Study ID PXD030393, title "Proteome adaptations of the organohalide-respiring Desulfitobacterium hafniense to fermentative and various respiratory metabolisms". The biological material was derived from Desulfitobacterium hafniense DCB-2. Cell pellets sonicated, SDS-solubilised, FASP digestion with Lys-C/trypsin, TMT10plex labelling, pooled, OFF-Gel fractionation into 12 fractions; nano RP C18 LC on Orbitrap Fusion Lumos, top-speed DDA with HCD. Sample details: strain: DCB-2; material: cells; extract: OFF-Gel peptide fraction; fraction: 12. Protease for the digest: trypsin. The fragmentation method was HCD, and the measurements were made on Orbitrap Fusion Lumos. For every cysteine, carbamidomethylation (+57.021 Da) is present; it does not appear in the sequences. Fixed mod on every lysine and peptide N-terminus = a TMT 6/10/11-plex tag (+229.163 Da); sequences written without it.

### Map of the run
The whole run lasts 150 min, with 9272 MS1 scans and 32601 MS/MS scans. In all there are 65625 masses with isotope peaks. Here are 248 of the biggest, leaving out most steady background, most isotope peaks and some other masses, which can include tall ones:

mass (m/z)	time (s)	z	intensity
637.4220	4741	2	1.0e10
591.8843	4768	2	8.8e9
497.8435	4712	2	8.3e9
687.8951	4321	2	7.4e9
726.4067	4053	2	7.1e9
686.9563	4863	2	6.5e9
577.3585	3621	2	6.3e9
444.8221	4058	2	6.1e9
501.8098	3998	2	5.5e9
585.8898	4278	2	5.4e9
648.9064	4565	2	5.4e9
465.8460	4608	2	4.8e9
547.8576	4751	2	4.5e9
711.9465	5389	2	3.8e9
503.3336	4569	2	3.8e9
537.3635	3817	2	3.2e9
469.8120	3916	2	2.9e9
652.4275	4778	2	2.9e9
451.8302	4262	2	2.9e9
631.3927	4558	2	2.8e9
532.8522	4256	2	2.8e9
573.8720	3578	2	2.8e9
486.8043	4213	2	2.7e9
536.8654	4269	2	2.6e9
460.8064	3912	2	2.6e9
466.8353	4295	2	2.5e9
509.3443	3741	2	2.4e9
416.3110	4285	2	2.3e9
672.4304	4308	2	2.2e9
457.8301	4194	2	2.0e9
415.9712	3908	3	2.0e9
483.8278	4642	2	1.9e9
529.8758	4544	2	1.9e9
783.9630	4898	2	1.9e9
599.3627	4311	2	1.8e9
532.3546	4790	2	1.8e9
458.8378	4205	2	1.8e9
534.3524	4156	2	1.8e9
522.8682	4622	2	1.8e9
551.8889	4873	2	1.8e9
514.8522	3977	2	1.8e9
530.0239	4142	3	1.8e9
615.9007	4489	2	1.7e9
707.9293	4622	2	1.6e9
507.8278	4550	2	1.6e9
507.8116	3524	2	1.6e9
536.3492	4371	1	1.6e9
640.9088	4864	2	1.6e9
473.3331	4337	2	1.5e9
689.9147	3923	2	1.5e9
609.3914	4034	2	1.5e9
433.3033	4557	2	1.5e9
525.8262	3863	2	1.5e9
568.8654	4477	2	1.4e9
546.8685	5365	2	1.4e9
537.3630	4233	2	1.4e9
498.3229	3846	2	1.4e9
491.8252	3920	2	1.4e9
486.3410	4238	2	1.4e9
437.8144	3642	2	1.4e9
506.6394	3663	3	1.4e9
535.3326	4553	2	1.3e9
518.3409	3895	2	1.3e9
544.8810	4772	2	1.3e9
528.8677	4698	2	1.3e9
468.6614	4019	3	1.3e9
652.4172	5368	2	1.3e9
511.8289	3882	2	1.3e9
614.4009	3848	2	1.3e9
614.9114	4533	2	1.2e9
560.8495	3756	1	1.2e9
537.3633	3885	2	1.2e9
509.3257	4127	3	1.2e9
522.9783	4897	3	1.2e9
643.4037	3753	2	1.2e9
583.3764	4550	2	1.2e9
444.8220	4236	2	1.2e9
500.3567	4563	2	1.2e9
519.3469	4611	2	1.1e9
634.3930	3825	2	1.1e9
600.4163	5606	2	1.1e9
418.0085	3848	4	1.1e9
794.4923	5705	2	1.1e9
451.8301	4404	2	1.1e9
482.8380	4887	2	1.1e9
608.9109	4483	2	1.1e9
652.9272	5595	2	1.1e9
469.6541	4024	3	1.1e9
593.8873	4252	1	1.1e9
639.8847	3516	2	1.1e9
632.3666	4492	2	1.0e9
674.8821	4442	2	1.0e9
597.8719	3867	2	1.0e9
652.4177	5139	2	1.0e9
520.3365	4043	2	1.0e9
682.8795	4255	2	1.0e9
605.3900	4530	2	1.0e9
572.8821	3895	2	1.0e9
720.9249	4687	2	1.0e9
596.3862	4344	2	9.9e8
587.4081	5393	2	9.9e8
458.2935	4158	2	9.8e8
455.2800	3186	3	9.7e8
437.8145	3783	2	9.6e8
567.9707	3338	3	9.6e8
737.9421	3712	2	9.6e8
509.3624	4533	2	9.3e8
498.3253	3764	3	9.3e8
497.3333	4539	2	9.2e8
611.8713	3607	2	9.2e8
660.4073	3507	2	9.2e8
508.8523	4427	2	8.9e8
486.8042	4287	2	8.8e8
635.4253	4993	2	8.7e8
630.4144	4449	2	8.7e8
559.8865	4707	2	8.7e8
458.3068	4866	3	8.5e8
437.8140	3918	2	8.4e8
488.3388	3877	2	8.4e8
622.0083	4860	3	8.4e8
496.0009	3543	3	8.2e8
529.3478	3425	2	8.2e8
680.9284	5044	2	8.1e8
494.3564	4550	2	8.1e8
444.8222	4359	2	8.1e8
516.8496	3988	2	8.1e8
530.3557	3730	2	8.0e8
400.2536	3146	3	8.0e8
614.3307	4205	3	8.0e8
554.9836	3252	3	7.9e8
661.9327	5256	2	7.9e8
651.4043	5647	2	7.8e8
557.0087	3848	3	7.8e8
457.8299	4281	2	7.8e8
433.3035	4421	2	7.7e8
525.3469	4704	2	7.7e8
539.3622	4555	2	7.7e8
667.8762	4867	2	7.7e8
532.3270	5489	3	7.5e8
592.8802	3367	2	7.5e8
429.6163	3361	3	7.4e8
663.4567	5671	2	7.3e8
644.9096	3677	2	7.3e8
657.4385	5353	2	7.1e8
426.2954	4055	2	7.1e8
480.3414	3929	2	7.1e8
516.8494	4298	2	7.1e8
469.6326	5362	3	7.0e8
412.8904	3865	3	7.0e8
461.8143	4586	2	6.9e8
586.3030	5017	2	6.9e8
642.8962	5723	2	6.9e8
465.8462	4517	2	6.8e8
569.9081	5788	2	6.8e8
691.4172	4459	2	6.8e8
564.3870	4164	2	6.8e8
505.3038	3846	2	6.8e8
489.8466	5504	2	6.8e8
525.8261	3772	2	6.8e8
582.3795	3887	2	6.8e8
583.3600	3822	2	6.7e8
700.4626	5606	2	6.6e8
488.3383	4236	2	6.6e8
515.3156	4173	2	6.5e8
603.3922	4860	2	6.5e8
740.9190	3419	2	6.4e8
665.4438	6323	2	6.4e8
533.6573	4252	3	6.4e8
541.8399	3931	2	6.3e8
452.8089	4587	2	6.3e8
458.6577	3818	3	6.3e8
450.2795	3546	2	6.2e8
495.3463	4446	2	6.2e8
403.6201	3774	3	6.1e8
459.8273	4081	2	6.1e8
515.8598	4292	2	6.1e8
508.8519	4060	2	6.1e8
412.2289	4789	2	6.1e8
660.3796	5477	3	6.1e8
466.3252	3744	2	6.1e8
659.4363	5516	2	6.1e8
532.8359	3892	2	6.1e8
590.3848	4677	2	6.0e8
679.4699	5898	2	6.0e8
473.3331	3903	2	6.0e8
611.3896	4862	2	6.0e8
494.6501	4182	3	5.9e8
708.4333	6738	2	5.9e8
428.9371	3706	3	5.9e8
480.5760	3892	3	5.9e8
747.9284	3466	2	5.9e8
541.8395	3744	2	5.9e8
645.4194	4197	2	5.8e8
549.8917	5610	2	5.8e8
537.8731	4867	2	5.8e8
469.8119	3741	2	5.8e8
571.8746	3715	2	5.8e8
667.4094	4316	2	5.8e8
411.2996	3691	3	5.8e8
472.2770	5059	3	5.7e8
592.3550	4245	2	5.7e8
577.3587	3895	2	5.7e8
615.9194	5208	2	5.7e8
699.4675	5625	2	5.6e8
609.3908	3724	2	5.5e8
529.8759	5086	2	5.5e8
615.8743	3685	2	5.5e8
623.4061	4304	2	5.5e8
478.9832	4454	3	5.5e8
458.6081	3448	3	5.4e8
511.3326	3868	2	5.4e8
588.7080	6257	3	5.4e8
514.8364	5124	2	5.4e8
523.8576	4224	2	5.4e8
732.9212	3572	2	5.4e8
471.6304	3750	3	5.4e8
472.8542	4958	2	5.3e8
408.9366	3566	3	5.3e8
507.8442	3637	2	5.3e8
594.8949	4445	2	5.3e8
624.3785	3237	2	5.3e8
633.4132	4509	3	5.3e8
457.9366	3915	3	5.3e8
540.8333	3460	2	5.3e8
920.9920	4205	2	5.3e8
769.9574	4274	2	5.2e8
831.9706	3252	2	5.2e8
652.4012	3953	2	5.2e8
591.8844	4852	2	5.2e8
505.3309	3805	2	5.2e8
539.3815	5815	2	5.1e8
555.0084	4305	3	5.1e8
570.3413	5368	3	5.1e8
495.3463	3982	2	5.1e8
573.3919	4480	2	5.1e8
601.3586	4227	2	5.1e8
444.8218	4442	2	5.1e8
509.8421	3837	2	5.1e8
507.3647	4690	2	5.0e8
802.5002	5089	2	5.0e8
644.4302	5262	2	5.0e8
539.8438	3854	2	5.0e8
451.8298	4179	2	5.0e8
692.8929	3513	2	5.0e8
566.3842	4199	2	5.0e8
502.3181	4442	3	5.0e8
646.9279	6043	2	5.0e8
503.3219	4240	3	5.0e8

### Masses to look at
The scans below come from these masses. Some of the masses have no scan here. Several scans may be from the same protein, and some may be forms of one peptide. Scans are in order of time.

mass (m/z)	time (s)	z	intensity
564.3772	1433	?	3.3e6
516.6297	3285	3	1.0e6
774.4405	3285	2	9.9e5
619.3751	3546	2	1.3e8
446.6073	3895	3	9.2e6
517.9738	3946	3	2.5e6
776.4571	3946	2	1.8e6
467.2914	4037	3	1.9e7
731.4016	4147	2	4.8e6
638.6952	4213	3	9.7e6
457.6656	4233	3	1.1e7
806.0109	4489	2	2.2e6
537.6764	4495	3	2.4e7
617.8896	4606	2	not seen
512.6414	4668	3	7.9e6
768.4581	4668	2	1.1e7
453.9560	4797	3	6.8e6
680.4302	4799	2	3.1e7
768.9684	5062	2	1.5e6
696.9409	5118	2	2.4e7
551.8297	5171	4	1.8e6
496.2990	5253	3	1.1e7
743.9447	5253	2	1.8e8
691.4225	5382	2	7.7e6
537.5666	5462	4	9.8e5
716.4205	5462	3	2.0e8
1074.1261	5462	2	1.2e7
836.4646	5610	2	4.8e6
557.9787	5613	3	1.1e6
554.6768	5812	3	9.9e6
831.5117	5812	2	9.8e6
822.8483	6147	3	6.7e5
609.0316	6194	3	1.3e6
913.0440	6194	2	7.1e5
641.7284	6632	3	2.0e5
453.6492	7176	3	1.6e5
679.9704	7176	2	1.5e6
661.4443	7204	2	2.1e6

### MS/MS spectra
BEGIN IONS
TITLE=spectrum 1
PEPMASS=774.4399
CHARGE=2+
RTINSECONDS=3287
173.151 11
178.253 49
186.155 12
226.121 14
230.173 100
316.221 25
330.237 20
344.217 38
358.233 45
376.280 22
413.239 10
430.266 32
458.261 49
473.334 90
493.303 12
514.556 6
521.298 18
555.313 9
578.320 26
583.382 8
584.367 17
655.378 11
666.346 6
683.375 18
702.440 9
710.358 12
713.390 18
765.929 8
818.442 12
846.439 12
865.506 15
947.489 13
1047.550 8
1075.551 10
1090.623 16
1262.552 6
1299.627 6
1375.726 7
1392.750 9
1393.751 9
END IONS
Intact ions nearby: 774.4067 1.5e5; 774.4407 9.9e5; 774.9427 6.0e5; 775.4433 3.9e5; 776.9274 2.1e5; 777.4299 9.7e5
Likeliest peptide: NNPQYTQPK (firm, 99%)
Peak labels: 376.280: y(1); 473.334: y(2); 702.440: y(4); 865.506: y(5); 1090.623: y(7); 344.217: b(1); 458.261: b(2); 555.313: b(3); 683.375: b(4); 846.439: b(5); 947.489: b(6); 1075.551: b(7); 583.382: y(3)-H2O; 584.367: y(3)-NH3; 666.346: b(4)-NH3; 316.221: a(1); 430.266: a(2); 655.378: a(4); 818.442: a(5); 1047.550: a(7); 765.929: p-NH3 2+; 226.121: int PQ; 230.173: intact tag

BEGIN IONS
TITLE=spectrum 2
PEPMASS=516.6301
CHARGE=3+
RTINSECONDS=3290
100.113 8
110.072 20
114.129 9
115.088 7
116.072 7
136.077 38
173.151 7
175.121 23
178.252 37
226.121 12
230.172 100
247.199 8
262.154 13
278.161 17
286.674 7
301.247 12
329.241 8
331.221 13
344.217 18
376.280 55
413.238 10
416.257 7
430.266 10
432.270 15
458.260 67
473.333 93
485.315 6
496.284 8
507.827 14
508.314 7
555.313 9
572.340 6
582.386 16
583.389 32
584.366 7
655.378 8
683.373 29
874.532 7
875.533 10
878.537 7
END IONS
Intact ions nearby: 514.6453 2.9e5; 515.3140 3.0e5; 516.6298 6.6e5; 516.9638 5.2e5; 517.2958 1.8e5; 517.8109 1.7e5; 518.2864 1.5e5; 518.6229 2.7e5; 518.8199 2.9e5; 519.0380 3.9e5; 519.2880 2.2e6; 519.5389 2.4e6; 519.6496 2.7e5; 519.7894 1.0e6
Same neutral mass as scan 1, in a different charge state and at about the same time. Shared peaks include scan 1's b(1), b(2), b(3), b(4), y(1) and y(2).
Likeliest peptide: NNPQYTQPK (firm, 99%)
Peak labels: 376.280: y(1); 473.333: y(2); 344.217: b(1); 458.260: b(2); 555.313: b(3); 683.373: b(4); 584.366: y(3)-NH3; 430.266: a(2); 655.378: a(4); 226.121: int PQ; 136.077: Imm-Y; 230.172: intact tag

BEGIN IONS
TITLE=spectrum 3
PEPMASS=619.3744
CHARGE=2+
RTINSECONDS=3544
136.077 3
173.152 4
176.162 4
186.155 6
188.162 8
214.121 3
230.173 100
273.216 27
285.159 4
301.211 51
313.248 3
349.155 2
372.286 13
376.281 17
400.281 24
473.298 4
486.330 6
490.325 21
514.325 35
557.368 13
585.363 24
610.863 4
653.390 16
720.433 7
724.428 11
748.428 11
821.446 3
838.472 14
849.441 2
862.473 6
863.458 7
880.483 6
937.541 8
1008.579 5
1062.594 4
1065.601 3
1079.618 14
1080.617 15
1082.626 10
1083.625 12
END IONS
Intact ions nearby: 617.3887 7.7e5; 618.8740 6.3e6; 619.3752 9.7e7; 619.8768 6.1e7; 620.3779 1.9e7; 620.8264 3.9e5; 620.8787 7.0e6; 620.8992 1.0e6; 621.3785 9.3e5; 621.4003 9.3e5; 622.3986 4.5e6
Likeliest peptide: AVNAYNK (firm, 99%)
Peak labels: 376.281: y(1); 490.325: y(2); 653.390: y(3); 724.428: y(4); 838.472: y(5); 937.541: y(6); 301.211: b(1); 400.281: b(2); 514.325: b(3); 585.363: b(4); 748.428: b(5); 862.473: b(6); 473.298: y(2)-NH3; 821.446: y(5)-NH3; 273.216: a(1); 372.286: a(2); 486.330: a(3); 557.368: a(4); 720.433: a(5); 610.863: p-NH3 2+; 214.121: int VN; 285.159: int VNA; 349.155: int NAY; 136.077: Imm-Y; 230.173: intact tag

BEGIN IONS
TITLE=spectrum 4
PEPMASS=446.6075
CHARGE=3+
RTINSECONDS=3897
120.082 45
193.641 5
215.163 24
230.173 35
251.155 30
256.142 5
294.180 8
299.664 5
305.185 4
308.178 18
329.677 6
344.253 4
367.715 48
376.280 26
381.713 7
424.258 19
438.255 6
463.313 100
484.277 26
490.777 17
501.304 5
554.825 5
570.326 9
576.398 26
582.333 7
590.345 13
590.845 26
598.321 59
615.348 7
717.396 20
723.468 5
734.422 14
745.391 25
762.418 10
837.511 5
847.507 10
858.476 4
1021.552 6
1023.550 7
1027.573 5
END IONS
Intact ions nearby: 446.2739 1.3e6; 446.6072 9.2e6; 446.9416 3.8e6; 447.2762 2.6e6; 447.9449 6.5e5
Likeliest peptide: RDNFLSK (firm, 99%)
Peak labels: 376.280: y(1); 463.313: y(2); 576.398: y(3); 723.468: y(4); 837.511: y(5); 193.641: b(1) 2+; 501.304: b(2); 251.155: b(2) 2+; 615.348: b(3); 308.178: b(3) 2+; 762.418: b(4); 381.713: b(4) 2+; 438.255: b(5) 2+; 484.277: b(2)-NH3; 598.321: b(3)-NH3; 299.664: b(3)-NH3 2+; 745.391: b(4)-NH3; 858.476: b(5)-NH3; 734.422: a(4); 120.082: Imm-F; 230.173: intact tag

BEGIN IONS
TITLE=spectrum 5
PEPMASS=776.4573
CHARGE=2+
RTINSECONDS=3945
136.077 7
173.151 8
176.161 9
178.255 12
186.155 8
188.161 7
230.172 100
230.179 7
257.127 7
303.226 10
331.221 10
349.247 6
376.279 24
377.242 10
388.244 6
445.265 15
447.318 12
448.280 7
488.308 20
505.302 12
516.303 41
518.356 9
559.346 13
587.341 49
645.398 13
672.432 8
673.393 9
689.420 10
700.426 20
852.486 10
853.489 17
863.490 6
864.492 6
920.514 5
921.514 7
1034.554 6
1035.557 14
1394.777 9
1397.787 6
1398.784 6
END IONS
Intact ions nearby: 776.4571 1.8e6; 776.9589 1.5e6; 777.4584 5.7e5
Likeliest peptide: TGGAAIYGNAAK (firm, 99%)
Peak labels: 376.279: y(1); 447.318: y(2); 518.356: y(3); 689.420: y(5); 852.486: y(6); 331.221: b(1); 388.244: b(2); 445.265: b(3); 516.303: b(4); 587.341: b(5); 700.426: b(6); 863.490: b(7); 920.514: b(8); 1034.554: b(9); 303.226: a(1); 488.308: a(4); 559.346: a(5); 672.432: a(6); 257.127: int NAA; 136.077: Imm-Y; 230.172: intact tag

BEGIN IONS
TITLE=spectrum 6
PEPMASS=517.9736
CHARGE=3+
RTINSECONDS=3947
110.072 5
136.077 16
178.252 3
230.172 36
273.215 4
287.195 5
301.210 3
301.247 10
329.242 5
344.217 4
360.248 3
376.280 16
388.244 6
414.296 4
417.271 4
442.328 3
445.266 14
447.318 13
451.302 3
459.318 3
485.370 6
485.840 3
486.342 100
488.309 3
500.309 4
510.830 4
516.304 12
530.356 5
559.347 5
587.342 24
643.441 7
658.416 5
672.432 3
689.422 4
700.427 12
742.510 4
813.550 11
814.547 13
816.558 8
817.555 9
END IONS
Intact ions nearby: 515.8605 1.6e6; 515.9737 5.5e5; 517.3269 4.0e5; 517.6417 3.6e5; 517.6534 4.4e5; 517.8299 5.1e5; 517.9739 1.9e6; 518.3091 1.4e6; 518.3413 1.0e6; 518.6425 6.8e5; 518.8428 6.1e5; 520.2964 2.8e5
Same neutral mass as scan 5, in a different charge state and at about the same time. Recurring here: that scan's b(2), b(3), b(4), b(5), b(6), y(1), y(2) and y(5).
Likeliest peptide: TGGAAIYGNAAK (firm, 99%)
Peak labels: 376.280: y(1); 447.318: y(2); 689.422: y(5); 388.244: b(2); 445.266: b(3); 516.304: b(4); 587.342: b(5); 700.427: b(6); 360.248: a(2); 417.271: a(3); 488.309: a(4); 559.347: a(5); 672.432: a(6); 136.077: Imm-Y; 230.172: intact tag

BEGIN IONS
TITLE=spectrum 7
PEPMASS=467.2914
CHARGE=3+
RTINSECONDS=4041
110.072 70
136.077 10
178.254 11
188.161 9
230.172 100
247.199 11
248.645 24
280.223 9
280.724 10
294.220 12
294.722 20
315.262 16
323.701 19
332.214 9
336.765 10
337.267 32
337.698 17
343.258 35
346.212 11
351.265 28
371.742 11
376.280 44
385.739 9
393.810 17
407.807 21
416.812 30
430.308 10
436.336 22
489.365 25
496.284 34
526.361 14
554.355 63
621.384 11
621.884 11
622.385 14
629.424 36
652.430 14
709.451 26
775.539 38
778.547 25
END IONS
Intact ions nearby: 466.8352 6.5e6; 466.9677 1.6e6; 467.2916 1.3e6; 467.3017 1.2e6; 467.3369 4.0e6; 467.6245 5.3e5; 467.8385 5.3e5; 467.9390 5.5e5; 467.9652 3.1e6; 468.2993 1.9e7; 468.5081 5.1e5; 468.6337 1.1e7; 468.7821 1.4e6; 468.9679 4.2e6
Likeliest peptide: IPNHGYLK (firm, 99%)
Peak labels: 376.280: y(1); 489.365: y(2); 652.430: y(3); 709.451: y(4); 343.258: b(1); 554.355: b(3); 346.212: b(4) 2+; 337.698: b(4)-NH3 2+; 315.262: a(1); 526.361: a(3); 110.072: Imm-H; 136.077: Imm-Y; 230.172: intact tag

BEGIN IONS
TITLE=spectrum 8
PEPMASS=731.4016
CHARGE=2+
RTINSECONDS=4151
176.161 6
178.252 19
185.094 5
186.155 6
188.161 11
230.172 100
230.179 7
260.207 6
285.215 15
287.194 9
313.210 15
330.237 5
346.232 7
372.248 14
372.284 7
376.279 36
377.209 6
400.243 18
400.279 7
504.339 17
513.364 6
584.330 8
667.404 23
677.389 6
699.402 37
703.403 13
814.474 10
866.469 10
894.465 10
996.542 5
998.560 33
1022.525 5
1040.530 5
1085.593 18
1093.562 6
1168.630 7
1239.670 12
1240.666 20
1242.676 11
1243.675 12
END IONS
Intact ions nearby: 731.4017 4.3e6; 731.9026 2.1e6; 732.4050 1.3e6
Likeliest peptide: M(ox)SPSFYQK (firm, 99%)
Peak labels: 376.279: y(1); 504.339: y(2); 667.404: y(3); 814.474: y(4); 998.560: y(6); 1085.593: y(7); 377.209: b(1); 400.243: b(2)-CH4SO; 584.330: b(4)-CH4SO; 894.465: b(6)-CH4SO; 1022.525: b(7)-CH4SO; 699.402: p-CH4SO 2+; 230.172: intact tag

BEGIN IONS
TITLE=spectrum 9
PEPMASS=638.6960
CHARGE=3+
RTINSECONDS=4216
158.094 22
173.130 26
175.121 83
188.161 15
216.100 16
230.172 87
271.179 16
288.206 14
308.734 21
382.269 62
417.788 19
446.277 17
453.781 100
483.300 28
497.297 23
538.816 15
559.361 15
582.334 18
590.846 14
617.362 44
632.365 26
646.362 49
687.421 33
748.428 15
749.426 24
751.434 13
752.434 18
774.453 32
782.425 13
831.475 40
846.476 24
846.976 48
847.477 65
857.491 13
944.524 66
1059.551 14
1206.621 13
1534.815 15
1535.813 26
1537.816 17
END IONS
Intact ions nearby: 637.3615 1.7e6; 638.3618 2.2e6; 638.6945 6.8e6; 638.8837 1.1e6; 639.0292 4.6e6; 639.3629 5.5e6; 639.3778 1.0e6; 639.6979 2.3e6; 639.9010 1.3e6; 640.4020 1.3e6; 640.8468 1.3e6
Likeliest peptide: GKFDSM(ox)SQIASIR (firm, 99%)
Peak labels: 175.121: y(1); 288.206: y(2); 446.277: y(4); 559.361: y(5); 687.421: y(6); 774.453: y(7); 453.781: b(4) 2+; 497.297: b(5) 2+; 158.094: y(1)-NH3; 271.179: y(2)-NH3; 857.491: y(8)-CH4SO; 944.524: y(9)-CH4SO; 1059.551: y(10)-CH4SO; 1206.621: y(11)-CH4SO; 617.362: p-CH4SO 3+; 230.172: intact tag

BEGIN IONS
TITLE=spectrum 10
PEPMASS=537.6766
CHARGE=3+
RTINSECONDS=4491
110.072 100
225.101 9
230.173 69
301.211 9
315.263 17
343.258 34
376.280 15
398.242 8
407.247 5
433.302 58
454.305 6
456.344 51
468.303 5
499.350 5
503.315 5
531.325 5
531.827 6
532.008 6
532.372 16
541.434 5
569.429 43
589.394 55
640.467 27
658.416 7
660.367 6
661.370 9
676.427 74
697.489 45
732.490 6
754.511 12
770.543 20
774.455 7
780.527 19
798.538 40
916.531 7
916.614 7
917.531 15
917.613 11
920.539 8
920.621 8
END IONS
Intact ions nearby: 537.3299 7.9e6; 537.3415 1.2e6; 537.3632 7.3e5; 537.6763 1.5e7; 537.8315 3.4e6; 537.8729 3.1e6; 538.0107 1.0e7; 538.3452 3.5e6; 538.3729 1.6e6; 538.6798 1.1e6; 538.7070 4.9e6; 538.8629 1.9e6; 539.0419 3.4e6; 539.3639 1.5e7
Likeliest peptide: ILIAGTHSGVGK (firm, 99%)
Peak labels: 376.280: y(1); 433.302: y(2); 532.372: y(3); 589.394: y(4); 676.427: y(5); 407.247: y(6) 2+; 343.258: b(1); 456.344: b(2); 569.429: b(3); 640.467: b(4); 697.489: b(5); 798.538: b(6); 468.303: b(7) 2+; 658.416: y(5)-H2O; 398.242: y(6)-H2O 2+; 780.527: b(6)-H2O; 531.325: b(9)-H2O 2+; 315.263: a(1); 541.434: a(3); 770.543: a(6); 225.101: int HS; 110.072: Imm-H; 230.173: intact tag; 531.827: b(9)-H2O 2+ 13C

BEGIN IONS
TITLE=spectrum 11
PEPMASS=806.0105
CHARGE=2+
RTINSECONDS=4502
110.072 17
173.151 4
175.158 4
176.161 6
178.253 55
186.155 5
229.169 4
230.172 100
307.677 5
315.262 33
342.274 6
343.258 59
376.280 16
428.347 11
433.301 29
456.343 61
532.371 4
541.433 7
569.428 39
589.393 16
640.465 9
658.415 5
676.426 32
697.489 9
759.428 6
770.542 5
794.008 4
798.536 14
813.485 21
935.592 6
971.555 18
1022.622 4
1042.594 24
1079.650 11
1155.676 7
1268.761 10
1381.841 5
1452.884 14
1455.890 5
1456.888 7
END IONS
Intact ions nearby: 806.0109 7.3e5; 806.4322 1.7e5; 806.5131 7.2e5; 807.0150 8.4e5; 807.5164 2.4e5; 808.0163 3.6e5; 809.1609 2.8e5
The same neutral mass as scan 10, in a different charge state and at about the same time. Recurring here: that scan's b(4), b(5), b(6), y(1), y(2), y(3), y(4) and y(5).
Likeliest peptide: ILIAGTHSGVGK (firm, 99%)
Peak labels: 376.280: y(1); 433.301: y(2); 532.371: y(3); 589.393: y(4); 676.426: y(5); 813.485: y(6); 971.555: y(8); 1042.594: y(9); 1155.676: y(10); 1268.761: y(11); 343.258: b(1); 456.343: b(2); 569.428: b(3); 640.465: b(4); 697.489: b(5); 798.536: b(6); 935.592: b(7); 1022.622: b(8); 1079.650: b(9); 658.415: y(5)-H2O; 315.262: a(1); 428.347: a(2); 541.433: a(3); 770.542: a(6); 110.072: Imm-H; 230.172: intact tag

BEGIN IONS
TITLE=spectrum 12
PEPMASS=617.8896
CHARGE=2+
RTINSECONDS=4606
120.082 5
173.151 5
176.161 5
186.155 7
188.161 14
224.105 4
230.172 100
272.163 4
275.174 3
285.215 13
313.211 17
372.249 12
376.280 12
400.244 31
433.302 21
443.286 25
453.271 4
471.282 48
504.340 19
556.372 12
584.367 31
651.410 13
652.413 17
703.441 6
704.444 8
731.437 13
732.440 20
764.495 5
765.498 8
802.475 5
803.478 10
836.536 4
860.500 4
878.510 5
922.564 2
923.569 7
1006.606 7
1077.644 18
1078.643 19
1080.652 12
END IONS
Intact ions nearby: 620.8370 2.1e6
Likeliest peptide: GM(ox)IIAAGK (tentative, 50%) / PAVSFAGK (speculative, 20%)
Peak labels, assuming the first: 376.280: y(1); 433.302: y(2); 504.340: y(3); 731.437: b(5); 802.475: b(6); 703.441: a(5); 230.172: intact tag

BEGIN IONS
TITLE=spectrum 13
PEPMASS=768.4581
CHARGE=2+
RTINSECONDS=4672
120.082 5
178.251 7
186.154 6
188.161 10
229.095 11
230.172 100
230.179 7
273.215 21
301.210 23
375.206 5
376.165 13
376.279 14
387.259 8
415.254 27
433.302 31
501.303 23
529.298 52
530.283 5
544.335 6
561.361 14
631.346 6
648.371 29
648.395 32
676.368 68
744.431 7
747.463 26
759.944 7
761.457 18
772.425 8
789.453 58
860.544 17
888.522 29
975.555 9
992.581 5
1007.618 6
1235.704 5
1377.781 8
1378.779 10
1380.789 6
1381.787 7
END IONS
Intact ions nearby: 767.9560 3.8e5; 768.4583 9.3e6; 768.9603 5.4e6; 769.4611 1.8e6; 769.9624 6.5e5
Likeliest peptide: ANNFLVSQGK (firm, 99%)
Peak labels: 376.279: y(1); 433.302: y(2); 561.361: y(3); 648.395: y(4); 747.463: y(5); 860.544: y(6); 1007.618: y(7); 1235.704: y(9); 301.210: b(1); 415.254: b(2); 529.298: b(3); 676.368: b(4); 789.453: b(5); 888.522: b(6); 975.555: b(7); 544.335: y(3)-NH3; 772.425: b(5)-NH3; 273.215: a(1); 387.259: a(2); 501.303: a(3); 648.371: a(4); 761.457: a(5); 759.944: p-NH3 2+; 229.095: int NN; 375.206: int NFL; 376.165: int NNF; 120.082: Imm-F; 230.172: intact tag

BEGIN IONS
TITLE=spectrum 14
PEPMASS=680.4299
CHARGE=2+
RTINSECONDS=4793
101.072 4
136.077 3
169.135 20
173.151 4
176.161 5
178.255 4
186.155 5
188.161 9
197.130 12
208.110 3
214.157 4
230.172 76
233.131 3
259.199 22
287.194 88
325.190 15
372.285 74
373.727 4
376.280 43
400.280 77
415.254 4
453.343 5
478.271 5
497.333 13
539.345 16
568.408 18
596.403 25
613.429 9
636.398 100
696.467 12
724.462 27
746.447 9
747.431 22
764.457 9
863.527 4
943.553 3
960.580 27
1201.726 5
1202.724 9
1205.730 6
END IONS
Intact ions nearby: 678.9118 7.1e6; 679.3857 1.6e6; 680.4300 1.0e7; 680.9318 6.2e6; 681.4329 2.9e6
Likeliest peptide: GLPVQPYK (firm, 99%)
Peak labels: 376.280: y(1); 539.345: y(2); 636.398: y(3); 764.457: y(4); 863.527: y(5); 960.580: y(6); 287.194: b(1); 400.280: b(2); 497.333: b(3); 596.403: b(4); 724.462: b(5); 746.447: y(4)-H2O; 747.431: y(4)-NH3; 943.553: y(6)-NH3; 259.199: a(1); 372.285: a(2); 568.408: a(4); 696.467: a(5); 169.135: int PV-CO; 197.130: int PV; 325.190: int PVQ; 101.072: Imm-Q; 136.077: Imm-Y; 230.172: intact tag

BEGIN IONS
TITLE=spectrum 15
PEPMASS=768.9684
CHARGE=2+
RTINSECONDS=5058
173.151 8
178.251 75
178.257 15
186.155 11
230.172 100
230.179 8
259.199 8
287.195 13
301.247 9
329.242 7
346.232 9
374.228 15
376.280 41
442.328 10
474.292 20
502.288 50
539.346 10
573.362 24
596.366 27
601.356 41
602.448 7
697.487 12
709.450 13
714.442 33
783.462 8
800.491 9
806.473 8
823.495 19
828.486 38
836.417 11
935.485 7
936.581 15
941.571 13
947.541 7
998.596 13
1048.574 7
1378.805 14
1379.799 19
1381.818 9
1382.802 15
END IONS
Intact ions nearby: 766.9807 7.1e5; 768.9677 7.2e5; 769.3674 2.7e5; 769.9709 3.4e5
Likeliest peptide: GSQVLNLGYK (firm, 99%)
Peak labels: 376.280: y(1); 539.346: y(2); 596.366: y(3); 709.450: y(4); 823.495: y(5); 936.581: y(6); 287.195: b(1); 374.228: b(2); 502.288: b(3); 601.356: b(4); 714.442: b(5); 828.486: b(6); 941.571: b(7); 998.596: b(8); 806.473: y(5)-NH3; 259.199: a(1); 346.232: a(2); 474.292: a(3); 573.362: a(4); 800.491: a(6); 230.172: intact tag

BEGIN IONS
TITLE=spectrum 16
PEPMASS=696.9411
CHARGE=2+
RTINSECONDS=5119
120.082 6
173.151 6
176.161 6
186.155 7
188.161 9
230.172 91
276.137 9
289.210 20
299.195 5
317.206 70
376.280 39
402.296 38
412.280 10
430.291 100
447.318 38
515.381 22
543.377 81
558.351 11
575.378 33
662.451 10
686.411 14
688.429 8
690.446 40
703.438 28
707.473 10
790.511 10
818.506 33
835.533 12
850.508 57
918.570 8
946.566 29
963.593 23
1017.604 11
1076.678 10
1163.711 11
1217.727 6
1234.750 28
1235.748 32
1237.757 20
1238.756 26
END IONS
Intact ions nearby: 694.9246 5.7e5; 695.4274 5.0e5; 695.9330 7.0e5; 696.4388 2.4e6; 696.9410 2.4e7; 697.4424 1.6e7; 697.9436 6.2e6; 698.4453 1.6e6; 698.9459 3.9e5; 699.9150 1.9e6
Likeliest peptide: SLIFQQAK (firm, 99%)
Peak labels: 376.280: y(1); 447.318: y(2); 575.378: y(3); 703.438: y(4); 850.508: y(5); 963.593: y(6); 1076.678: y(7); 317.206: b(1); 430.291: b(2); 543.377: b(3); 690.446: b(4); 818.506: b(5); 946.566: b(6); 1017.604: b(7); 558.351: y(3)-NH3; 686.411: y(4)-NH3; 412.280: b(2)-H2O; 289.210: a(1); 402.296: a(2); 515.381: a(3); 662.451: a(4); 790.511: a(5); 918.570: a(6); 688.429: p-NH3 2+; 276.137: int FQ; 120.082: Imm-F; 230.172: intact tag

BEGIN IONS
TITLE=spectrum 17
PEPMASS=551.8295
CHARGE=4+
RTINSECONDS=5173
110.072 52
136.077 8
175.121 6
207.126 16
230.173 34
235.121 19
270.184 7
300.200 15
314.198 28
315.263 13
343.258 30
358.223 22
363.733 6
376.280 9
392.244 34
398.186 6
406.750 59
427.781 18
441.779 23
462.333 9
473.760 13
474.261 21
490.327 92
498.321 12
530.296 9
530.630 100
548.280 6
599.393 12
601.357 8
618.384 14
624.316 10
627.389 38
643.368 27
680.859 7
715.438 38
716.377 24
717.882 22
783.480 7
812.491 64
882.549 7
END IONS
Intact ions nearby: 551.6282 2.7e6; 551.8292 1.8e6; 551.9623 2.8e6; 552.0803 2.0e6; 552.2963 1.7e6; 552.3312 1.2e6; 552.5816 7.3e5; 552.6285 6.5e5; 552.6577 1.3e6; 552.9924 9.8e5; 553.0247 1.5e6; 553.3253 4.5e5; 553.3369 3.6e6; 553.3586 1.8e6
Likeliest peptide: LFHVGVIYPHPPQNK (firm, 99%)
Peak labels: 376.280: y(1); 618.384: y(3); 715.438: y(4); 358.223: y(4) 2+; 812.491: y(5); 406.750: y(5) 2+; 343.258: b(1); 490.327: b(2); 627.389: b(3); 314.198: b(3) 2+; 363.733: b(4) 2+; 783.480: b(5); 392.244: b(5) 2+; 882.549: b(6); 441.779: b(6) 2+; 498.321: b(7) 2+; 601.357: y(3)-NH3; 315.263: a(1); 462.333: a(2); 599.393: a(3); 207.126: int PH-CO; 235.121: int PH; 270.184: int GVI; 398.186: int YPH; 110.072: Imm-H; 136.077: Imm-Y; 230.173: intact tag

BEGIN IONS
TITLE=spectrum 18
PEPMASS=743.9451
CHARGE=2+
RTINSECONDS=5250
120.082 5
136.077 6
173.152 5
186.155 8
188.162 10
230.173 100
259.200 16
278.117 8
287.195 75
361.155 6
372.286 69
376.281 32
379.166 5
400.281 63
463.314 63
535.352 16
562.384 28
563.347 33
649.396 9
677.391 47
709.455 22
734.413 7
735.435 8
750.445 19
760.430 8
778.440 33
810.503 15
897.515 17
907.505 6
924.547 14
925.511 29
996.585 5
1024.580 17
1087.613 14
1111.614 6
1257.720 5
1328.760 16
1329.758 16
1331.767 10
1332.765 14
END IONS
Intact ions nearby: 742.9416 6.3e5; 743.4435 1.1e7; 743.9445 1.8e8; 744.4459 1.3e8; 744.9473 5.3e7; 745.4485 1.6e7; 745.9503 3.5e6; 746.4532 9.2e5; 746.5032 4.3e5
Likeliest peptide: GIYNTFVSK (firm, 99%)
Peak labels: 376.281: y(1); 463.314: y(2); 562.384: y(3); 709.455: y(4); 810.503: y(5); 924.547: y(6); 1087.613: y(7); 287.195: b(1); 400.281: b(2); 563.347: b(3); 677.391: b(4); 778.440: b(5); 925.511: b(6); 1024.580: b(7); 1111.614: b(8); 760.430: b(5)-H2O; 907.505: b(6)-H2O; 259.200: a(1); 372.286: a(2); 535.352: a(3); 649.396: a(4); 750.445: a(5); 897.515: a(6); 996.585: a(7); 735.435: p-NH3 2+; 278.117: int YN; 361.155: int YNT-H2O; 379.166: int YNT; 120.082: Imm-F; 136.077: Imm-Y; 230.173: intact tag

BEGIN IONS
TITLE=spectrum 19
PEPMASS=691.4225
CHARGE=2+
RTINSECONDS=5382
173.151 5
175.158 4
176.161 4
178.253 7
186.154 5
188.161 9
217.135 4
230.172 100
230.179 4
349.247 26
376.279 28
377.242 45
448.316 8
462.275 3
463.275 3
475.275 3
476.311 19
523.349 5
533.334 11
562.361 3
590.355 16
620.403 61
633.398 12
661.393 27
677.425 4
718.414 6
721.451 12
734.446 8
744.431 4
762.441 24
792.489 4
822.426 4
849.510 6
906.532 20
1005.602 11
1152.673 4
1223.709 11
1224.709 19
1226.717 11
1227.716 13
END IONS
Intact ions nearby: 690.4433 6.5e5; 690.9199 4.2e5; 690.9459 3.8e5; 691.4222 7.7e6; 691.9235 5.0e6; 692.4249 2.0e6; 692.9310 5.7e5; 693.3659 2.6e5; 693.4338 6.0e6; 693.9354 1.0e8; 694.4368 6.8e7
Likeliest peptide: FVGGATPFK (firm, 99%)
Peak labels: 376.279: y(1); 523.349: y(2); 620.403: y(3); 721.451: y(4); 792.489: y(5); 849.510: y(6); 906.532: y(7); 1005.602: y(8); 377.242: b(1); 476.311: b(2); 533.334: b(3); 590.355: b(4); 661.393: b(5); 762.441: b(6); 744.431: b(6)-H2O; 349.247: a(1); 448.316: a(2); 562.361: a(4); 633.398: a(5); 734.446: a(6); 230.172: intact tag

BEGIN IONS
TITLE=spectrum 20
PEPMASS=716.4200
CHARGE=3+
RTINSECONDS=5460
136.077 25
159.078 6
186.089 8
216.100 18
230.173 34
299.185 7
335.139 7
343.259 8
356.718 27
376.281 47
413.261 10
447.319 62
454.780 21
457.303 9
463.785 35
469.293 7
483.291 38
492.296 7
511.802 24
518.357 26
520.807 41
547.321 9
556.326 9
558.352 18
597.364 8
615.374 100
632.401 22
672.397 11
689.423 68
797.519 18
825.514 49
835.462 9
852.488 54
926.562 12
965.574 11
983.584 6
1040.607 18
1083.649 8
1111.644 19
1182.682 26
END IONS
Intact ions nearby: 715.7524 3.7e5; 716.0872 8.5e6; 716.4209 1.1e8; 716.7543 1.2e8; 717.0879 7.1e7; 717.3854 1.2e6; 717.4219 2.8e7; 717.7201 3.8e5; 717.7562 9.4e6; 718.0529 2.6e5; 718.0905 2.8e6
Against scan 5, this peptide measures about 595.34 Da heavier. The peaks in common include scan 5's y(1), y(2), y(3), y(5) and y(6). Shifted by that mass: scan 5's b(1) to 926.562 (b(8) here), b(2) to 983.584 (b(9) here), b(3) to 1040.607 (b(10) here), b(4) to 1111.644 (b(11) here), b(5) to 1182.682 (b(12) here).
Likeliest peptide: IGGTGPLTGGAAIYGNAAK (firm, 99%)
Peak labels: 376.281: y(1); 447.319: y(2); 518.357: y(3); 632.401: y(4); 689.423: y(5); 852.488: y(6); 965.574: y(7); 483.291: y(7) 2+; 343.259: b(1); 457.303: b(3); 558.352: b(4); 615.374: b(5); 825.514: b(7); 926.562: b(8); 983.584: b(9); 1040.607: b(10); 1111.644: b(11); 1182.682: b(12); 672.397: y(5)-NH3; 835.462: y(6)-NH3; 597.364: b(5)-H2O; 797.519: a(7); 1083.649: a(11); 159.078: int GT; 186.089: int NA; 216.100: int GGT; 335.139: int YGN; 136.077: Imm-Y; 230.173: intact tag

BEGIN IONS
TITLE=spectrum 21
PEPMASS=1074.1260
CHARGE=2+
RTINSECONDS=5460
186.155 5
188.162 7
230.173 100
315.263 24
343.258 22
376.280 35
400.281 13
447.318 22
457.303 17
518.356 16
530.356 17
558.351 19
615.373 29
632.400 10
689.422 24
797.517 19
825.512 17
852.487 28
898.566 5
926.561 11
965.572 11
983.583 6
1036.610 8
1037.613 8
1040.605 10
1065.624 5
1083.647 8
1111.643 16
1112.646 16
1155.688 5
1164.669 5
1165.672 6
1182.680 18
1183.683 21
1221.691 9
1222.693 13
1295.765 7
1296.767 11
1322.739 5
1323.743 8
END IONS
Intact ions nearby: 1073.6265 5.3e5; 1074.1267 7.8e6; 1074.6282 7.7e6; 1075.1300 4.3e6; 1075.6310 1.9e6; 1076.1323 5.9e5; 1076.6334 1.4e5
Same neutral mass as scan 20, at another charge and at about the same time. The peaks in common include scan 20's b(12), y(1), y(2), y(3), y(4), y(5), y(6) and y(7).
Likeliest peptide: IGGTGPLTGGAAIYGNAAK (firm, 99%)
Peak labels: 376.280: y(1); 447.318: y(2); 518.356: y(3); 632.400: y(4); 689.422: y(5); 852.487: y(6); 965.572: y(7); 1036.610: y(8); 1164.669: y(10); 1221.691: y(11); 1322.739: y(12); 343.258: b(1); 400.281: b(2); 457.303: b(3); 558.351: b(4); 615.373: b(5); 825.512: b(7); 926.561: b(8); 983.583: b(9); 1040.605: b(10); 1111.643: b(11); 1182.680: b(12); 1295.765: b(13); 315.263: a(1); 530.356: a(4); 797.517: a(7); 898.566: a(8); 1083.647: a(11); 230.173: intact tag; 1037.613: y(8) 13C; 1112.646: b(11) 13C; 1165.672: y(10) 13C; 1183.683: b(12) 13C; 1222.693: y(11) 13C; 1296.767: b(13) 13C; 1323.743: y(12) 13C

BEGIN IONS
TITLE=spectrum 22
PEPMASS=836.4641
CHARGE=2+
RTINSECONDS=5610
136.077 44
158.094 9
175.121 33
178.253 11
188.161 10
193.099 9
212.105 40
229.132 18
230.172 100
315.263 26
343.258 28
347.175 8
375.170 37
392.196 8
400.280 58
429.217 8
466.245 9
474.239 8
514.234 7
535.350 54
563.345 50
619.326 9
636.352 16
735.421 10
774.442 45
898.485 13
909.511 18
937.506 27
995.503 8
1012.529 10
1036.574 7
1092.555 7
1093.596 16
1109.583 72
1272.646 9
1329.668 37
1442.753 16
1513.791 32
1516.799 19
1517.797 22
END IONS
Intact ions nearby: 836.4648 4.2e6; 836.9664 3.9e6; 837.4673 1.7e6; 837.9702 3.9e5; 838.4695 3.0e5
Likeliest peptide: LGYPNYVGLGYAR (firm, 99%)
Peak labels: 175.121: y(1); 466.245: y(4); 636.352: y(6); 735.421: y(7); 898.485: y(8); 1012.529: y(9); 1109.583: y(10); 1272.646: y(11); 1329.668: y(12); 343.258: b(1); 400.280: b(2); 563.345: b(3); 774.442: b(5); 937.506: b(6); 1036.574: b(7); 1093.596: b(8); 158.094: y(1)-NH3; 229.132: y(2)-NH3; 392.196: y(3)-NH3; 619.326: y(6)-NH3; 995.503: y(9)-NH3; 1092.555: y(10)-NH3; 315.263: a(1); 535.350: a(3); 909.511: a(6); 212.105: int PN; 375.170: int YPN; 474.239: int PNYV; 136.077: Imm-Y; 230.172: intact tag

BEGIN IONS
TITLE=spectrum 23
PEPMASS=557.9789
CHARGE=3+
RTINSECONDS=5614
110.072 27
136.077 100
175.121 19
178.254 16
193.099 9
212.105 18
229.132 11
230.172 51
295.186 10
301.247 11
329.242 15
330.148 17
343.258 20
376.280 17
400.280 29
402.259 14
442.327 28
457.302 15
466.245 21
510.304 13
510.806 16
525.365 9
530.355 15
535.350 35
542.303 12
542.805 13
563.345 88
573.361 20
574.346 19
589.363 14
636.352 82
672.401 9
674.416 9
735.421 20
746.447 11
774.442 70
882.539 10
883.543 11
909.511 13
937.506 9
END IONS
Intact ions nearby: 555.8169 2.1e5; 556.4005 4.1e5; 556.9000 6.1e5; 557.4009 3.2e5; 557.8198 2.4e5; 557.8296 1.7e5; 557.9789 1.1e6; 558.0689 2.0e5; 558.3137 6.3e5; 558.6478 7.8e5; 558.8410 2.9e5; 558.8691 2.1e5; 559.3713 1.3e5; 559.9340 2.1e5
The same neutral mass as scan 22, in a different charge state and at about the same time. The peaks in common include scan 22's b(2), b(3), b(5), b(6), y(1), y(4), y(6) and y(7).
Likeliest peptide: LGYPNYVGLGYAR (firm, 99%)
Peak labels: 175.121: y(1); 466.245: y(4); 636.352: y(6); 735.421: y(7); 343.258: b(1); 400.280: b(2); 563.345: b(3); 774.442: b(5); 937.506: b(6); 229.132: y(2)-NH3; 535.350: a(3); 746.447: a(5); 909.511: a(6); 212.105: int PN; 136.077: Imm-Y; 230.172: intact tag

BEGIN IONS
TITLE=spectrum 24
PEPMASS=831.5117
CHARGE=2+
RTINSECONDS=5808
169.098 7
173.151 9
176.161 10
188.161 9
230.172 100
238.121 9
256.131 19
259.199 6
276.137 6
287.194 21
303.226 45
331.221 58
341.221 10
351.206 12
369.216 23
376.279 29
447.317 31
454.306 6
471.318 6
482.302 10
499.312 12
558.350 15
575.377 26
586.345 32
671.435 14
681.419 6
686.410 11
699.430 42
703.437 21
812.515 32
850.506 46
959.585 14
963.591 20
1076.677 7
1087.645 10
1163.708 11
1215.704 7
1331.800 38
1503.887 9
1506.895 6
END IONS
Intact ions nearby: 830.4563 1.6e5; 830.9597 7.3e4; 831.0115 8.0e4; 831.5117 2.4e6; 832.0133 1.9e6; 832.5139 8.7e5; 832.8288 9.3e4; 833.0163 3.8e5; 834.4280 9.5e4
Against scan 16, the neutral mass is about 269.14 Da heavier. Shared peaks include scan 16's y(1), y(2), y(3), y(4), y(5), y(6) and y(7). Shifted by that mass: scan 16's b(1) to 586.345 (b(4) here), b(2) to 699.430 (b(5) here), b(3) to 812.515 (b(6) here), b(4) to 959.585 (b(7) here), b(5) to 1087.645 (b(8) here).
Likeliest peptide: TPASLIFQQAK (firm, 99%)
Peak labels: 376.279: y(1); 447.317: y(2); 575.377: y(3); 703.437: y(4); 850.506: y(5); 963.591: y(6); 482.302: y(6) 2+; 1076.677: y(7); 1163.708: y(8); 1331.800: y(10); 331.221: b(1); 499.312: b(3); 586.345: b(4); 699.430: b(5); 812.515: b(6); 959.585: b(7); 1087.645: b(8); 1215.704: b(9); 558.350: y(3)-NH3; 686.410: y(4)-NH3; 681.419: b(5)-H2O; 303.226: a(1); 471.318: a(3); 671.435: a(5); 169.098: int PA; 238.121: int PAS-H2O; 256.131: int PAS; 276.137: int FQ; 369.216: int PASL; 230.172: intact tag

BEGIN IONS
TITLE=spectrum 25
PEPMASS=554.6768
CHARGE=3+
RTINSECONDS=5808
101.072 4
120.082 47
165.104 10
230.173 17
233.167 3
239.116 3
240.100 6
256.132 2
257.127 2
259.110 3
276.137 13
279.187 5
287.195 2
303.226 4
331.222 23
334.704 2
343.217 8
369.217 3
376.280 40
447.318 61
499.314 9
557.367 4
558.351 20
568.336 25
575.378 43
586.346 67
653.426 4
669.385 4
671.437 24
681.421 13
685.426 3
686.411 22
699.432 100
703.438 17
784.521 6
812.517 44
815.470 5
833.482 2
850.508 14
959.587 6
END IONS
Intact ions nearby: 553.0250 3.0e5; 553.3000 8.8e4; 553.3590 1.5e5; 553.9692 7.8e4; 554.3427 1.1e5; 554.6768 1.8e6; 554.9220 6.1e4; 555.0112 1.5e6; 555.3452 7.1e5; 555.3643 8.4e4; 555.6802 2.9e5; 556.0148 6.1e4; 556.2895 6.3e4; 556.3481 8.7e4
The same neutral mass as scan 24, in a different charge state and at about the same time. The peaks in common include scan 24's b(5), b(6), b(7), y(1), y(2), y(3), y(4) and y(5).
Likeliest peptide: TPASLIFQQAK (firm, 99%)
Peak labels: 376.280: y(1); 447.318: y(2); 575.378: y(3); 703.438: y(4); 850.508: y(5); 331.222: b(1); 499.314: b(3); 586.346: b(4); 699.432: b(5); 812.517: b(6); 959.587: b(7); 557.367: y(3)-H2O; 558.351: y(3)-NH3; 685.426: y(4)-H2O; 686.411: y(4)-NH3; 833.482: y(5)-NH3; 568.336: b(4)-H2O; 681.421: b(5)-H2O; 303.226: a(1); 671.437: a(5); 784.521: a(6); 256.132: int PAS; 257.127: int QQ; 276.137: int FQ; 369.217: int PASL; 101.072: Imm-Q; 120.082: Imm-F; 230.173: intact tag

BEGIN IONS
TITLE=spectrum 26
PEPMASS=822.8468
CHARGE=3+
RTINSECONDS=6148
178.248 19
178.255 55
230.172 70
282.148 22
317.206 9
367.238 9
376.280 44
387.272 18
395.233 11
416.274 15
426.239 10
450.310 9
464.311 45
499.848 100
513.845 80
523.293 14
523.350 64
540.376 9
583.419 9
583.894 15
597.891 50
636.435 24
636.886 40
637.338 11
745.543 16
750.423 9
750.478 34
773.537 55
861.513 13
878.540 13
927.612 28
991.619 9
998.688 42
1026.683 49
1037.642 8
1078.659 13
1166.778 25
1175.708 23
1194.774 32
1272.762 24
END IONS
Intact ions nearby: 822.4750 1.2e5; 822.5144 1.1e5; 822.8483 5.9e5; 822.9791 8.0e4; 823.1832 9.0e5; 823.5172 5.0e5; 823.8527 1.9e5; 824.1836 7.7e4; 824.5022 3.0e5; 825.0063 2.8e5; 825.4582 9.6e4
Likeliest peptide: SVKPGVPAPPSLQNIFK (firm, 99%)
Peak labels: 376.280: y(1); 523.350: y(2); 636.435: y(3); 750.478: y(4); 878.540: y(5); 991.619: y(6); 1078.659: y(7); 1175.708: y(8); 1272.762: y(9); 636.886: y(9) 2+; 317.206: b(1); 416.274: b(2); 773.537: b(3); 387.272: b(3) 2+; 927.612: b(5); 464.311: b(5) 2+; 1026.683: b(6); 513.845: b(6) 2+; 1194.774: b(8); 597.891: b(8) 2+; 861.513: y(5)-NH3; 745.543: a(3); 998.688: a(6); 1166.778: a(8); 282.148: int PPS; 395.233: int PPSL; 426.239: int PSLQ; 523.293: int PPSLQ; 637.338: int PPSLQN; 230.172: intact tag

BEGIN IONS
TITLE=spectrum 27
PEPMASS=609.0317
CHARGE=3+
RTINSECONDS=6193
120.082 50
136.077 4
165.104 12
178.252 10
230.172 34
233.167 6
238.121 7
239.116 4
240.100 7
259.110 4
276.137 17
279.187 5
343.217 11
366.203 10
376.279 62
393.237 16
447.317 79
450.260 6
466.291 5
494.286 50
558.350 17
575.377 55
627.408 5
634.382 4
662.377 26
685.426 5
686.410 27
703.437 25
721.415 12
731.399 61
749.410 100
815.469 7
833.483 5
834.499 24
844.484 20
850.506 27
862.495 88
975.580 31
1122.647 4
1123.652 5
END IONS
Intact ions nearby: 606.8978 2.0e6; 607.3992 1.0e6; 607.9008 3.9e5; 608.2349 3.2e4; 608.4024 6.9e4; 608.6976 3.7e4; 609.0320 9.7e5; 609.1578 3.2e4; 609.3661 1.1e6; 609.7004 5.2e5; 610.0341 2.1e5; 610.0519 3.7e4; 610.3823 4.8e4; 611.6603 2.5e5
Against scan 24, this peptide measures about 163.06 Da heavier. The peaks in common include that scan's y(1), y(2), y(3), y(4) and y(5). Shifted by that mass: that scan's b(1) to 494.286 (b(2) here), b(3) to 662.377 (b(4) here), b(4) to 749.410 (b(5) here), b(5) to 862.495 (b(6) here), b(6) to 975.580 (b(7) here).
Likeliest peptide: YTPASLIFQQAK (firm, 99%)
Peak labels: 376.279: y(1); 447.317: y(2); 575.377: y(3); 703.437: y(4); 850.506: y(5); 393.237: b(1); 494.286: b(2); 662.377: b(4); 749.410: b(5); 862.495: b(6); 975.580: b(7); 1122.647: b(8); 558.350: y(3)-NH3; 685.426: y(4)-H2O; 686.410: y(4)-NH3; 833.483: y(5)-NH3; 731.399: b(5)-H2O; 844.484: b(6)-H2O; 466.291: a(2); 634.382: a(4); 721.415: a(5); 834.499: a(6); 276.137: int FQ; 120.082: Imm-F; 136.077: Imm-Y; 230.172: intact tag; 1123.652: b(8) 13C

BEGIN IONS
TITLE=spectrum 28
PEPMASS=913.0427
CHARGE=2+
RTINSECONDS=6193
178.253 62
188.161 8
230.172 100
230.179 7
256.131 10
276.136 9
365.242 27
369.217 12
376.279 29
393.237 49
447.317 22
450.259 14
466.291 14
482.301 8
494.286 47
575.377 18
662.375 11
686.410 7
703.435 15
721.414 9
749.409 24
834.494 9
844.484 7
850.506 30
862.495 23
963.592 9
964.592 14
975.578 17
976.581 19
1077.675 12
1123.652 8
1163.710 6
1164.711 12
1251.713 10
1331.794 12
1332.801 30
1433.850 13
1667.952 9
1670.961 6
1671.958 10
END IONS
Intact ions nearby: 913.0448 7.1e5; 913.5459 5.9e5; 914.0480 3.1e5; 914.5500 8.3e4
The same neutral mass as scan 27, at another charge and at about the same time. Shared peaks include scan 27's b(5), b(6), b(7), y(1), y(2), y(3), y(4) and y(5).
Likeliest peptide: YTPASLIFQQAK (firm, 99%)
Peak labels: 376.279: y(1); 447.317: y(2); 575.377: y(3); 703.435: y(4); 850.506: y(5); 963.592: y(6); 482.301: y(6) 2+; 1163.710: y(8); 1331.794: y(10); 393.237: b(1); 494.286: b(2); 662.375: b(4); 749.409: b(5); 862.495: b(6); 975.578: b(7); 686.410: y(4)-NH3; 844.484: b(6)-H2O; 365.242: a(1); 466.291: a(2); 721.414: a(5); 834.494: a(6); 256.131: int PAS; 276.136: int FQ; 369.217: int PASL; 230.172: intact tag; 976.581: b(7) 13C

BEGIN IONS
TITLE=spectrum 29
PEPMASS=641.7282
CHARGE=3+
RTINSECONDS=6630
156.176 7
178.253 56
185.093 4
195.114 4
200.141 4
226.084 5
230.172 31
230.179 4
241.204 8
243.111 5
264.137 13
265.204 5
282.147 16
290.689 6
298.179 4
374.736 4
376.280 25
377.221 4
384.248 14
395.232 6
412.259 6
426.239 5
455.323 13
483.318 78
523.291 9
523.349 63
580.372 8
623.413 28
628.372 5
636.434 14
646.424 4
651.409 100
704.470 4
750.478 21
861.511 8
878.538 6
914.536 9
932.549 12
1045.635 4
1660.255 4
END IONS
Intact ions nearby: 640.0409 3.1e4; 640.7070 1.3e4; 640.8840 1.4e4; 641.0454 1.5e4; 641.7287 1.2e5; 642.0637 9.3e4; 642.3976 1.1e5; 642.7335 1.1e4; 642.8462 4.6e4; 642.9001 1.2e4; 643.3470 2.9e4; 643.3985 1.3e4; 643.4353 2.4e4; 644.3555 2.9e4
Relative to scan 26, the neutral mass is about 543.36 Da lighter. The peaks in common include scan 26's y(1), y(2), y(3), y(4) and y(5). Moved by the same mass: scan 26's b(5) to 384.248 (b(2) here), b(6) to 483.318 (b(3) here), b(8) to 651.409 (b(5) here).
Likeliest peptide: PGVPAPPSLQNIFK (firm, 99%)
Peak labels: 376.280: y(1); 523.349: y(2); 636.434: y(3); 750.478: y(4); 878.538: y(5); 384.248: b(2); 483.318: b(3); 580.372: b(4); 651.409: b(5); 932.549: b(8); 1045.635: b(9); 861.511: y(5)-NH3; 628.372: y(9)-NH3 2+; 914.536: b(8)-H2O; 455.323: a(3); 623.413: a(5); 185.093: int PS; 195.114: int PP; 243.111: int QN; 264.137: int PPS-H2O; 282.147: int PPS; 298.179: int PSL; 395.232: int PPSL; 426.239: int PSLQ; 523.291: int PPSLQ; 230.172: intact tag

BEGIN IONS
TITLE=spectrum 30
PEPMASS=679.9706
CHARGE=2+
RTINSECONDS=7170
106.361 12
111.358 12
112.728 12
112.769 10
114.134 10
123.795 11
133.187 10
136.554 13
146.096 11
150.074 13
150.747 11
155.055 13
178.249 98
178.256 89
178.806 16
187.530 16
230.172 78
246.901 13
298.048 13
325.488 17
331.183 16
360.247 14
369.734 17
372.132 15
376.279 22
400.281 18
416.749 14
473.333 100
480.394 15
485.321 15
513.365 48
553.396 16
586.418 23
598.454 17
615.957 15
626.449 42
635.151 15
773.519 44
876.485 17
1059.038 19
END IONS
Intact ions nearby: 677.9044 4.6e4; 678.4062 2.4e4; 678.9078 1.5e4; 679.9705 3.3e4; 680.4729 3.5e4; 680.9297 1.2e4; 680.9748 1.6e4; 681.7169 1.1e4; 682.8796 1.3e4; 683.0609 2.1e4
Likeliest peptide: GILIFLPK (firm, 99%)
Peak labels: 376.279: y(1); 473.333: y(2); 586.418: y(3); 400.281: b(2); 513.365: b(3); 626.449: b(4); 773.519: b(5); 598.454: a(4); 230.172: intact tag

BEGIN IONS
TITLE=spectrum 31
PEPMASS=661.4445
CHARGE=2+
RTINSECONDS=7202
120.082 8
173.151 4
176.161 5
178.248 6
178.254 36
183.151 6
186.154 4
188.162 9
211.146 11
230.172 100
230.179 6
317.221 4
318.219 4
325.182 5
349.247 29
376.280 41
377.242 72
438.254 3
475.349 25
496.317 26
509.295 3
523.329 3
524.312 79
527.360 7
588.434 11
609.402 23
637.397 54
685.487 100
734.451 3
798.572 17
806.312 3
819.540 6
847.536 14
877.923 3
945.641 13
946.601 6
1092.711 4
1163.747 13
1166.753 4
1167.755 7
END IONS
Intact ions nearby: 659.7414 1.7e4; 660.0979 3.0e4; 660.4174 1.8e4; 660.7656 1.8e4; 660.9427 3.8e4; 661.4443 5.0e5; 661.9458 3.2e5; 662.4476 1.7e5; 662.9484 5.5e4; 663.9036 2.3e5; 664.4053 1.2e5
Likeliest peptide: FFLPLVK (firm, 99%)
Peak labels: 376.280: y(1); 475.349: y(2); 588.434: y(3); 685.487: y(4); 798.572: y(5); 945.641: y(6); 377.242: b(1); 524.312: b(2); 637.397: b(3); 734.451: b(4); 847.536: b(5); 946.601: b(6); 349.247: a(1); 496.317: a(2); 609.402: a(3); 819.540: a(5); 183.151: int LP-CO; 211.146: int LP; 120.082: Imm-F; 230.172: intact tag

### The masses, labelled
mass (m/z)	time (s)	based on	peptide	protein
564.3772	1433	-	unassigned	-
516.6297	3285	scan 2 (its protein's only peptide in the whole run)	NNPQYTQPK	Catalase (B8G267) (rests on one peptide)
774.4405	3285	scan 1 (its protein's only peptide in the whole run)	NNPQYTQPK	Catalase (B8G267) (rests on one peptide)
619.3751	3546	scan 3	AVNAYNK	Extracellular ligand-binding receptor (B8G0I4)
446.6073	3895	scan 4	RDNFLSK	cbiA
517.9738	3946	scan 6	TGGAAIYGNAAK	Extracellular ligand-binding receptor (B8G0I4)
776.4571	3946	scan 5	TGGAAIYGNAAK	Extracellular ligand-binding receptor (B8G0I4)
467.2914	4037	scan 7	IPNHGYLK	ung
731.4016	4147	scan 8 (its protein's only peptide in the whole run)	M(ox)SPSFYQK	ABC transporter related (B8FXF3) (rests on one peptide)
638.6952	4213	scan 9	GKFDSM(ox)SQIASIR	Oligoendopeptidase, M3 family (B8FYP3)
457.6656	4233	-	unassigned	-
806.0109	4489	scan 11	ILIAGTHSGVGK	cbiA
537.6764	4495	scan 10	ILIAGTHSGVGK	cbiA
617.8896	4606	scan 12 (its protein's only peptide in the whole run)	GM(ox)IIAAGK (only a guess)	Thioesterase (B8FSW6), if the peptide is right (rests on one peptide)
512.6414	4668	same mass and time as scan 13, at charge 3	ANNFLVSQGK	ung
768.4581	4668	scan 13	ANNFLVSQGK	ung
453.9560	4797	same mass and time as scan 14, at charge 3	GLPVQPYK	cbiA
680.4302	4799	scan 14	GLPVQPYK	cbiA
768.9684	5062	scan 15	GSQVLNLGYK	Transcriptional regulator, GntR family (B8FP89)
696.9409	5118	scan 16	SLIFQQAK	Extracellular ligand-binding receptor (B8G0I4)
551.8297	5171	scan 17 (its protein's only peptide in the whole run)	LFHVGVIYPHPPQNK	RNA binding S1 domain protein (B8G2C6) (rests on one peptide)
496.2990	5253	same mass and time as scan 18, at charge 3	GIYNTFVSK	Extracellular ligand-binding receptor (B8G0I4)
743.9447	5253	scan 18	GIYNTFVSK	Extracellular ligand-binding receptor (B8G0I4)
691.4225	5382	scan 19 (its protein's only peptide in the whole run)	FVGGATPFK	Restriction modification system DNA specificity domain protein (B8FSH8) (rests on one peptide)
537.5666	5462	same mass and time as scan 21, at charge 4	IGGTGPLTGGAAIYGNAAK	Extracellular ligand-binding receptor (B8G0I4)
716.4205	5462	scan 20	IGGTGPLTGGAAIYGNAAK	Extracellular ligand-binding receptor (B8G0I4)
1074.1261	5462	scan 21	IGGTGPLTGGAAIYGNAAK	Extracellular ligand-binding receptor (B8G0I4)
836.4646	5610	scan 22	LGYPNYVGLGYAR	Oligoendopeptidase, M3 family (B8FYP3)
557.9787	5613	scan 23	LGYPNYVGLGYAR	Oligoendopeptidase, M3 family (B8FYP3)
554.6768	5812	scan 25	TPASLIFQQAK	Extracellular ligand-binding receptor (B8G0I4)
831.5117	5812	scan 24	TPASLIFQQAK	Extracellular ligand-binding receptor (B8G0I4)
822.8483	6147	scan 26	SVKPGVPAPPSLQNIFK	ung
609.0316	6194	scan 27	YTPASLIFQQAK	Extracellular ligand-binding receptor (B8G0I4)
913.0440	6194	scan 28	YTPASLIFQQAK	Extracellular ligand-binding receptor (B8G0I4)
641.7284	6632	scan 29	PGVPAPPSLQNIFK	ung
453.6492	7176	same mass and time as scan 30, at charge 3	GILIFLPK	Transcriptional regulator, GntR family (B8FP89)
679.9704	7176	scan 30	GILIFLPK	Transcriptional regulator, GntR family (B8FP89)
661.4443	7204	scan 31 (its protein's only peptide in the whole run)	FFLPLVK	Transcriptional regulator, MerR family (B8FXC9) (rests on one peptide)

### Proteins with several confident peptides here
- Scans 3, 5, 6, 16, 18, 20, 21, 24, 25, 27 and 28: 7 peptides of Extracellular ligand-binding receptor (Dhaf_4926, B8G0I4). These scans cover residues 49-67, 99-105, 194-202 and 245-256 of its 396 residues.
- Scans 4, 10, 11 and 14: 3 peptides of Cobyrinate a,c-diamide synthase (cbiA, Q24Q43). These scans cover residues 12-23, 38-45 and 411-417 of its 491 residues.
- Scans 7, 13, 26 and 29: 4 peptides of Uracil-DNA glycosylase (ung, B8FSV8). These scans cover residues 78-94, 104-111 and 204-213 of its 223 residues.
- Scans 9, 22 and 23: 2 peptides of Oligoendopeptidase, M3 family (Dhaf_2943, B8FYP3). These scans cover residues 48-60 and 210-222 of its 564 residues.
- Scans 15 and 30: 2 peptides of Transcriptional regulator, GntR family (Dhaf_1564, B8FP89). These scans cover residues 70-77 and 79-88 of its 238 residues.